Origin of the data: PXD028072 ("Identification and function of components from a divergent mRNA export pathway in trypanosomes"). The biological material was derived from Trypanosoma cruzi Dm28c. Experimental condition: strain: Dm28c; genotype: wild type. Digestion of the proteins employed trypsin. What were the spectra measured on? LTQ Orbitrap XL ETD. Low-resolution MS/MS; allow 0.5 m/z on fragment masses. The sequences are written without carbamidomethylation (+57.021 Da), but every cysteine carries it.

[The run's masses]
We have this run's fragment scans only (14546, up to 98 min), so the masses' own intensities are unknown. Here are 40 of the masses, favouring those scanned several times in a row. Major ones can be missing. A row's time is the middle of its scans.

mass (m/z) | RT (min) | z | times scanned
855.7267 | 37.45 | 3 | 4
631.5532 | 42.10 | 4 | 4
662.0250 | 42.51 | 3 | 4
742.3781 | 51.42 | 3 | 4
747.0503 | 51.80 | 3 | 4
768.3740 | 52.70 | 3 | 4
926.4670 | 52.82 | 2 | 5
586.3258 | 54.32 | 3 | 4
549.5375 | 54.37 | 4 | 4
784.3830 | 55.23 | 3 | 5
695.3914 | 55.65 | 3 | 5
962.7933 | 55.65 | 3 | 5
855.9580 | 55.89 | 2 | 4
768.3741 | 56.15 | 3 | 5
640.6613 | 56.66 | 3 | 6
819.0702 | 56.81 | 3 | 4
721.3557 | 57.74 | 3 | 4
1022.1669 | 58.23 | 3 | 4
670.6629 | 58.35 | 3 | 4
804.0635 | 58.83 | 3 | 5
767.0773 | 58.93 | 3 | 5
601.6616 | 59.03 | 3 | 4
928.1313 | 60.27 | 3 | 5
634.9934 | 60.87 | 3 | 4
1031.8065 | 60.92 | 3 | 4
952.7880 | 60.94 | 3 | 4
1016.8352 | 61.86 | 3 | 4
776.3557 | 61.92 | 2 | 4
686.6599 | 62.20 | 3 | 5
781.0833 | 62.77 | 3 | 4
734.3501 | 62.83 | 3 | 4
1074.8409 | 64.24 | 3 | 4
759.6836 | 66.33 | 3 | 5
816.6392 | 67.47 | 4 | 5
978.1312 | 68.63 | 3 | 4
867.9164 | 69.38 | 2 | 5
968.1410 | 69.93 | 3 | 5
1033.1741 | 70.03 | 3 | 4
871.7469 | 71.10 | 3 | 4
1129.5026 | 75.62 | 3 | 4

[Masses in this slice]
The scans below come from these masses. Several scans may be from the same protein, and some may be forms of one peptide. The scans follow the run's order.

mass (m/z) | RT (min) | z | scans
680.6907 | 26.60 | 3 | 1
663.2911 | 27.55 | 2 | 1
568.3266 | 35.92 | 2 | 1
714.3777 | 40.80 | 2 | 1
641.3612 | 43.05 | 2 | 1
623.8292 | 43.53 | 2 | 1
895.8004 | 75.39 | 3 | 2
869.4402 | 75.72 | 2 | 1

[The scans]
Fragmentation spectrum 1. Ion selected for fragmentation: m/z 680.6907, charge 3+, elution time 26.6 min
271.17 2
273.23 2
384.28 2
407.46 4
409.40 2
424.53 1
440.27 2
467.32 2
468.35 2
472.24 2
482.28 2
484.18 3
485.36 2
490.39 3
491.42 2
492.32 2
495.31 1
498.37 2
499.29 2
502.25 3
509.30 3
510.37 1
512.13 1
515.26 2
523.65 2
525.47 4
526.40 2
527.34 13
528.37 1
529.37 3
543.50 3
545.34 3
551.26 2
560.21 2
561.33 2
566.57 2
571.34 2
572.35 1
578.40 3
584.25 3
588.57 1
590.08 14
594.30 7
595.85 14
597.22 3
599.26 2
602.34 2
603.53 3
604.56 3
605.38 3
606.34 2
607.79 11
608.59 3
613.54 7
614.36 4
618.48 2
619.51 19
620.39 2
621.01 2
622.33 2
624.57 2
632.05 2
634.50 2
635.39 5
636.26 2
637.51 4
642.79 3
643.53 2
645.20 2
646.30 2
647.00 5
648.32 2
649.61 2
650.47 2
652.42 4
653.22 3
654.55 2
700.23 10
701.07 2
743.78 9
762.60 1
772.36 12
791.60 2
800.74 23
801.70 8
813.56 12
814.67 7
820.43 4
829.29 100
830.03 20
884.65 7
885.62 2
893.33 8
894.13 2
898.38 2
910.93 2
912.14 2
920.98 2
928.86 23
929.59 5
Plausible peptides:
1. LAAQGGGSGGAANSKPLLSGGNR (confidence 99%)
Protein: Putative ras-related protein RAB1A (C4B63_45g134, A0A2V2V7W0)
What each peak is:
- 384.28: b4+
- 527.34: a7+
- 595.85: y20+++
- 607.79: y12++
- 619.51: y21+++
- 700.23: y15++
- 743.78: y16++
- 772.36: y17++
- 800.74: y18++
- 813.56: y8+
- 814.67: y8+ 13C
- 829.29: y19++
- 893.33: y20++
- 898.38: b12+
- 928.86: y21++

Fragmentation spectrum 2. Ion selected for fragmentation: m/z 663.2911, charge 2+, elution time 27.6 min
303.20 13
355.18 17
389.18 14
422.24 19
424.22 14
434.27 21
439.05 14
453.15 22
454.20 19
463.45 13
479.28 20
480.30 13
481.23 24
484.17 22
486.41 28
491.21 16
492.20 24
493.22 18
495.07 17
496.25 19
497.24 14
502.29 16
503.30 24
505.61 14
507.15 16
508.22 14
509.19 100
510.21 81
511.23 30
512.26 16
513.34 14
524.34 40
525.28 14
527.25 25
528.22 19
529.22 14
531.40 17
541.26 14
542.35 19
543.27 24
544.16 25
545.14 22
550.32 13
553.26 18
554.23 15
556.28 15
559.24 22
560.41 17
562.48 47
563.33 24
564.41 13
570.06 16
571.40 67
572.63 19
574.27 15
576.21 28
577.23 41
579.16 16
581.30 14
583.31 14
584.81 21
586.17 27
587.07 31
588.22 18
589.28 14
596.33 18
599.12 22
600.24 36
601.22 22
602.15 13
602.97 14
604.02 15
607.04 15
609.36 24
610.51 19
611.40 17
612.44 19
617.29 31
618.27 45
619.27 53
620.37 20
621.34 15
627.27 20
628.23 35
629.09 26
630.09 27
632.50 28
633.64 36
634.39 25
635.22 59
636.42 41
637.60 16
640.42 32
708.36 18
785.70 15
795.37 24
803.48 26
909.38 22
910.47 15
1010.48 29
Plausible peptides:
1. ALMTNSCNMQR (confidence 99%)
Protein: Leucine-rich repeat protein (TCDM_06378, V5BC30)
What each peak is:
- 303.20: y2+
- 434.27: y3+
- 571.40: y9++
- 600.24: b6-H2O+
- 618.27: b6+
- 628.23: y10++
- 708.36: y5+
- 795.37: y6+
- 909.38: y7+
- 910.47: y7+ 13C
- 1010.48: y8+

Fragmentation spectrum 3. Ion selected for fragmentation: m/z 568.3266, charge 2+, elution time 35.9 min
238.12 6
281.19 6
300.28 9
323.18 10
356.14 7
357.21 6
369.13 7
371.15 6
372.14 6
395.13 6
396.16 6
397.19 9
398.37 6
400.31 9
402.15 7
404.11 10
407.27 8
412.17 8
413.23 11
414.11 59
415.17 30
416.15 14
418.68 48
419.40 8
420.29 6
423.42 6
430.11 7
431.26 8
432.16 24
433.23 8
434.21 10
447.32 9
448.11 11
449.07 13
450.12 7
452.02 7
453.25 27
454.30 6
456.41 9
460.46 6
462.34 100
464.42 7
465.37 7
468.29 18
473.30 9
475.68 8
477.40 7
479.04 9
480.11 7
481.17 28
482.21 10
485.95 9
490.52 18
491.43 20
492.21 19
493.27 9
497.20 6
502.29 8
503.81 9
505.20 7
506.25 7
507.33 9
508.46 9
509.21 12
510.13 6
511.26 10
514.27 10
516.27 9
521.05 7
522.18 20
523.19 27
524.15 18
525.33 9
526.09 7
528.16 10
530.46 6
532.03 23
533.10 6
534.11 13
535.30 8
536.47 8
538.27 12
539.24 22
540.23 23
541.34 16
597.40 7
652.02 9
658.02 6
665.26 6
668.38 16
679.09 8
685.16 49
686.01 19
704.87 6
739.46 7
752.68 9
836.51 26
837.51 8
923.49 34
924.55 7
Plausible peptides:
1. IVSPAEAPVPR (confidence 99%)
Protein: Putative mitochondrial RNA binding complex 1 subunit (C4B63_44g193, A0A2V2V3Y7)
What each peak is:
- 300.28: b3+
- 371.15: y3+
- 397.19: b4+
- 418.68: y8++
- 462.34: y9++
- 468.29: y4+ or b5+
- 539.24: y5+
- 597.40: b6+
- 668.38: y6+ or b7+
- 739.46: y7+
- 836.51: y8+
- 837.51: y8+ 13C
- 923.49: y9+
- 924.55: y9+ 13C

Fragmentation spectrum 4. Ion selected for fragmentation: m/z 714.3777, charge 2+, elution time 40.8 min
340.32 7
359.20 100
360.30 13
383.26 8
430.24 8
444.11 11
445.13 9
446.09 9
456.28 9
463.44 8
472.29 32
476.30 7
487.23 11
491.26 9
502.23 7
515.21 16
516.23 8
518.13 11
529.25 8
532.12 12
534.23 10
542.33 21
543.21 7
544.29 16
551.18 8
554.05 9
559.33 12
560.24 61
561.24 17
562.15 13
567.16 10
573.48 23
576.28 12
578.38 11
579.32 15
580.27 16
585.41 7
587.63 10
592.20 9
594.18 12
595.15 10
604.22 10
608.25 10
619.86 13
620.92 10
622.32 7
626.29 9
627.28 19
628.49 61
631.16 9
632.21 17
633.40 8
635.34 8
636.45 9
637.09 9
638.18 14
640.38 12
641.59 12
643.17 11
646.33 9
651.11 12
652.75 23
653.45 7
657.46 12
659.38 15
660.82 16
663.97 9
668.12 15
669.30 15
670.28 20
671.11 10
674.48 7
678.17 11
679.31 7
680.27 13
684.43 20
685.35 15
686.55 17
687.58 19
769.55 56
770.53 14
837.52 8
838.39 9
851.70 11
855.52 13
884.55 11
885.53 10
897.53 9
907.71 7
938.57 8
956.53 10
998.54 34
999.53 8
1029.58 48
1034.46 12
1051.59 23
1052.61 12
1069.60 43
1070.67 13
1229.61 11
Plausible peptides:
1. TASGINDPVTIPSR (confidence 99%)
Protein: Leucine-rich repeat protein (TCDM_06378, V5BC30)
What each peak is:
- 359.20: y3+
- 360.30: y3+ 13C
- 430.24: b5+
- 472.29: y4+
- 544.29: b6+
- 573.48: y5+
- 628.49: y12++
- 659.38: b7+
- 769.55: y7+
- 770.53: y7+ 13C
- 838.39: b9-NH3+
- 855.52: b9+
- 884.55: y8+
- 956.53: b10+
- 998.54: y9+
- 999.53: y9+ 13C
- 1051.59: b11-H2O+
- 1052.61: b11-H2O+ 13C
- 1069.60: b11+
- 1070.67: b11+ 13C

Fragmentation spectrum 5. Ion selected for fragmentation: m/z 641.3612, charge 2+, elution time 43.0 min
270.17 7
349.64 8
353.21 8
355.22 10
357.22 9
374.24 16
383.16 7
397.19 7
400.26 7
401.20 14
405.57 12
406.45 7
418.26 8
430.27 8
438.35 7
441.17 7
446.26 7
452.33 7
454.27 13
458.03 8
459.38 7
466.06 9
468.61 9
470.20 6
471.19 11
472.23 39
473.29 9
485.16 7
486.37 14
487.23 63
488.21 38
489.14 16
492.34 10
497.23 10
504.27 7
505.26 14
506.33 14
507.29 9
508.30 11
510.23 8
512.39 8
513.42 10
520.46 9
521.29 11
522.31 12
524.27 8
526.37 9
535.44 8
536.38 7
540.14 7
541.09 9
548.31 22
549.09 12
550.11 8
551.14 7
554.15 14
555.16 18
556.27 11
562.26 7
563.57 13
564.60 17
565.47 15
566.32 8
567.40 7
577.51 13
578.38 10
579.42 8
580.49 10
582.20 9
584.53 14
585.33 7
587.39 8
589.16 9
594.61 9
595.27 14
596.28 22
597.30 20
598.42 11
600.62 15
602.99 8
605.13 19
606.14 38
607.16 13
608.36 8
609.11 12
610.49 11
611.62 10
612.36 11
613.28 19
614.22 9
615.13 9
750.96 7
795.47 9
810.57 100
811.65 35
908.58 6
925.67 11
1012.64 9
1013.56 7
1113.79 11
Plausible peptides:
1. APTSDPILLQAR (confidence 99%)
Protein: Putative mitochondrial RNA binding complex 1 subunit (C4B63_44g193, A0A2V2V3Y7)
What each peak is:
- 270.17: b3+
- 357.22: b4+
- 374.24: y3+
- 454.27: b5-H2O+ or y8-H2O++
- 470.20: y4-NH3+
- 472.23: b5+
- 473.29: b5+ 13C
- 487.23: y4+
- 606.14: y11++
- 795.47: b8+
- 810.57: y7+
- 811.65: y7+ 13C
- 925.67: y8+
- 1012.64: y9+
- 1013.56: y9+ 13C
- 1113.79: y10+

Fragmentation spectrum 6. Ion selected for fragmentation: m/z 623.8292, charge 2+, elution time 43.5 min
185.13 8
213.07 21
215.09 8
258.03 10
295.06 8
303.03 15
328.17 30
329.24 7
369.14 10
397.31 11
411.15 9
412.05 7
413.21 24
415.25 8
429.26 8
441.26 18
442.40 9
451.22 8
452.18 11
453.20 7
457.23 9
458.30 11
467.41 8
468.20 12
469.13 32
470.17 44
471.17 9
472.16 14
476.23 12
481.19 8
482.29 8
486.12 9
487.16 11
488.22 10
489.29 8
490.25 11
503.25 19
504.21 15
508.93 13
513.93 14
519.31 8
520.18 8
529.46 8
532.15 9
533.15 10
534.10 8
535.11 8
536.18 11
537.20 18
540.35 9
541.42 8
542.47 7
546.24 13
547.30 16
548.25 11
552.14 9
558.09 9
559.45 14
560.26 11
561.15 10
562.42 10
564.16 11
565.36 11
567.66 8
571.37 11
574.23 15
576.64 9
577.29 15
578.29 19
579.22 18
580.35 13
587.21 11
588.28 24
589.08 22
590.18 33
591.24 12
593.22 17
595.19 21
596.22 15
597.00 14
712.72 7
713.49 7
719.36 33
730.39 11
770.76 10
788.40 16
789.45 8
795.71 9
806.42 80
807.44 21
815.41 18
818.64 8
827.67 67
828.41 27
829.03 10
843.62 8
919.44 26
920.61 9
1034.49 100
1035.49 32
Plausible peptides:
1. VLDLSENDITK (confidence 99%)
Protein: Leucine-rich repeat protein (TCDM_06378, V5BC30)
What each peak is:
- 185.13: a2+
- 213.07: b2+
- 328.17: b3+
- 441.26: b4+
- 451.22: y8-H2O++
- 458.30: y4-H2O+
- 476.23: y4+
- 590.18: y5+
- 591.24: y5+ 13C
- 719.36: y6+
- 788.40: y7-H2O+
- 789.45: y7-H2O+ 13C
- 806.42: y7+
- 807.44: y7+ 13C
- 919.44: y8+
- 920.61: y8+ 13C
- 1034.49: y9+
- 1035.49: y9+ 13C

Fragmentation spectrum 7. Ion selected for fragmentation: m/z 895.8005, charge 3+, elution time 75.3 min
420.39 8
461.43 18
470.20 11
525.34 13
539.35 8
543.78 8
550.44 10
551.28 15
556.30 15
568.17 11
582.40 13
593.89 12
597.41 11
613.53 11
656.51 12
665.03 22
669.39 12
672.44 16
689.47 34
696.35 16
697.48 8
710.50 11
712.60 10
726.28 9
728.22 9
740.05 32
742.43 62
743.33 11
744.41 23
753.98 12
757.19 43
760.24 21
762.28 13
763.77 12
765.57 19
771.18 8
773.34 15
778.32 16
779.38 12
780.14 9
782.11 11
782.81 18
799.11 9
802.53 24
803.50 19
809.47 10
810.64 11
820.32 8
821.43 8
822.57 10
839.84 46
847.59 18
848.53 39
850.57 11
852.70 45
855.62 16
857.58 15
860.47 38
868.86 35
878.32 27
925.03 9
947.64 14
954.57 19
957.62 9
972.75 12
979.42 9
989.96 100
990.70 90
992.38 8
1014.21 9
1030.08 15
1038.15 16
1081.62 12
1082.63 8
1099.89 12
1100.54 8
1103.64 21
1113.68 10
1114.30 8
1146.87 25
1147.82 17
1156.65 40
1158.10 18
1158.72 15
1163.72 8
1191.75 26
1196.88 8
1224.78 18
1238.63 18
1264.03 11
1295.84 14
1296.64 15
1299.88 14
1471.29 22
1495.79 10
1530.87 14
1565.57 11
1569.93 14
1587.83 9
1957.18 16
Plausible peptides:
1. DAGAAQLAQCIPVTVSLSTLDLTANR (confidence 90%)
Protein: Leucine-rich repeat protein (TCDM_06378, V5BC30)
What each peak is:
- 461.43: y4+
- 556.30: y5-H2O+
- 672.44: y6-NH3+
- 689.47: y6+
- 696.35: y13++
- 802.53: y7+
- 809.47: b9-NH3+
- 839.84: b17-H2O++
- 848.53: b17++
- 850.57: y16++
- 989.96: b20-H2O++
- 990.70: y9+
- 1030.08: y19++
- 1081.62: b11-H2O+
- 1103.64: y10+
- 1163.72: b23++
- 1196.88: b12+
- 1295.84: b13+
- 1495.79: b15+

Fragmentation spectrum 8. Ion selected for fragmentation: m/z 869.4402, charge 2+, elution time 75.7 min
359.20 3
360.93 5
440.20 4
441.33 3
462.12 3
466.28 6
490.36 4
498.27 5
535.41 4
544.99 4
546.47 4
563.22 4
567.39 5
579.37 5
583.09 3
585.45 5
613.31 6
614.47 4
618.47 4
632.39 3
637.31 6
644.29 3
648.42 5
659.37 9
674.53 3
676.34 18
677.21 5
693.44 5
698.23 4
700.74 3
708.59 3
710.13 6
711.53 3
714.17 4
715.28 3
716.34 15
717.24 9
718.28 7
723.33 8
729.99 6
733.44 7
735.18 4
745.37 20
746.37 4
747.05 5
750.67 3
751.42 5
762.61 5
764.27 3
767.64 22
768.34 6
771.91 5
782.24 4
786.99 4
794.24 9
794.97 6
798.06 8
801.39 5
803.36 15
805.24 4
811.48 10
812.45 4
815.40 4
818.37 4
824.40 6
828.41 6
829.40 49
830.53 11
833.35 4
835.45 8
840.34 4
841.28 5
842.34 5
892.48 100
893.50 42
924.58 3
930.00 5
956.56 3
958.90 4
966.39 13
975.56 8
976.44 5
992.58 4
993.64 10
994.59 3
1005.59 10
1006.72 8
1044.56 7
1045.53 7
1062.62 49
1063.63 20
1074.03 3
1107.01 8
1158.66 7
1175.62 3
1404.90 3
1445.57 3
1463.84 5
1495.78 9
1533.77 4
Plausible peptides:
1. DFADNLGIPFLETSAK (confidence 85%)
2. DFADNLGIFPLETSAK (confidence 10%)
Two adjacent residues could be the other way round.
Protein: Putative ras-related protein RAB1A (C4B63_45g134, A0A2V2V7W0)
What each peak is (first sequence):
- 563.22: b5+
- 659.37: b6-NH3+
- 676.34: b6+
- 677.21: b6+ 13C
- 716.34: b7-NH3+
- 717.24: b7-NH3+ 13C
- 733.44: b7+
- 828.41: b8-H2O+
- 829.40: b8-NH3+
- 830.53: b8-NH3+ 13C
- 892.48: y8+
- 893.50: y8+ 13C
- 1005.59: y9+
- 1006.72: y9+ 13C
- 1044.56: y10-H2O+
- 1062.62: y10+
- 1063.63: y10+ 13C
- 1158.66: y11-NH3+
- 1404.90: y13+

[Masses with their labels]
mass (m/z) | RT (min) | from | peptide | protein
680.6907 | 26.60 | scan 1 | LAAQGGGSGGAANSKPLLSGGNR | Putative ras-related protein RAB1A (A0A2V2V7W0)
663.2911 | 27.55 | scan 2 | ALMTNSCNMQR | Leucine-rich repeat protein (V5BC30)
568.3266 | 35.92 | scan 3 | IVSPAEAPVPR | Putative mitochondrial RNA binding complex 1 subunit (A0A2V2V3Y7)
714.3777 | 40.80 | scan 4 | TASGINDPVTIPSR | Leucine-rich repeat protein (V5BC30)
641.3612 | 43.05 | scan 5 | APTSDPILLQAR | Putative mitochondrial RNA binding complex 1 subunit (A0A2V2V3Y7)
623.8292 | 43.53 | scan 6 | VLDLSENDITK | Leucine-rich repeat protein (V5BC30)
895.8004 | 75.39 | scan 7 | DAGAAQLAQCIPVTVSLSTLDLTANR | Leucine-rich repeat protein (V5BC30)
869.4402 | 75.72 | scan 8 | DFADNLGIPFLETSAK | Putative ras-related protein RAB1A (A0A2V2V7W0)

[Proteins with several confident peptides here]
- Scans 1 and 8: 2 peptides of Putative ras-related protein RAB1A (C4B63_45g134, A0A2V2V7W0). These scans cover residues 138-153 and 173-195 of its 206 residues.
- Scans 2, 4, 6 and 7: 4 peptides of Leucine-rich repeat protein (TCDM_06378, V5BC30). These scans cover residues 126-136, 193-218, 230-240 and 447-460 of its 696 residues.
- Scans 3 and 5: 2 peptides of Putative mitochondrial RNA binding complex 1 subunit (C4B63_44g193, A0A2V2V3Y7). These scans cover residues 315-326 and 610-620 of its 896 residues.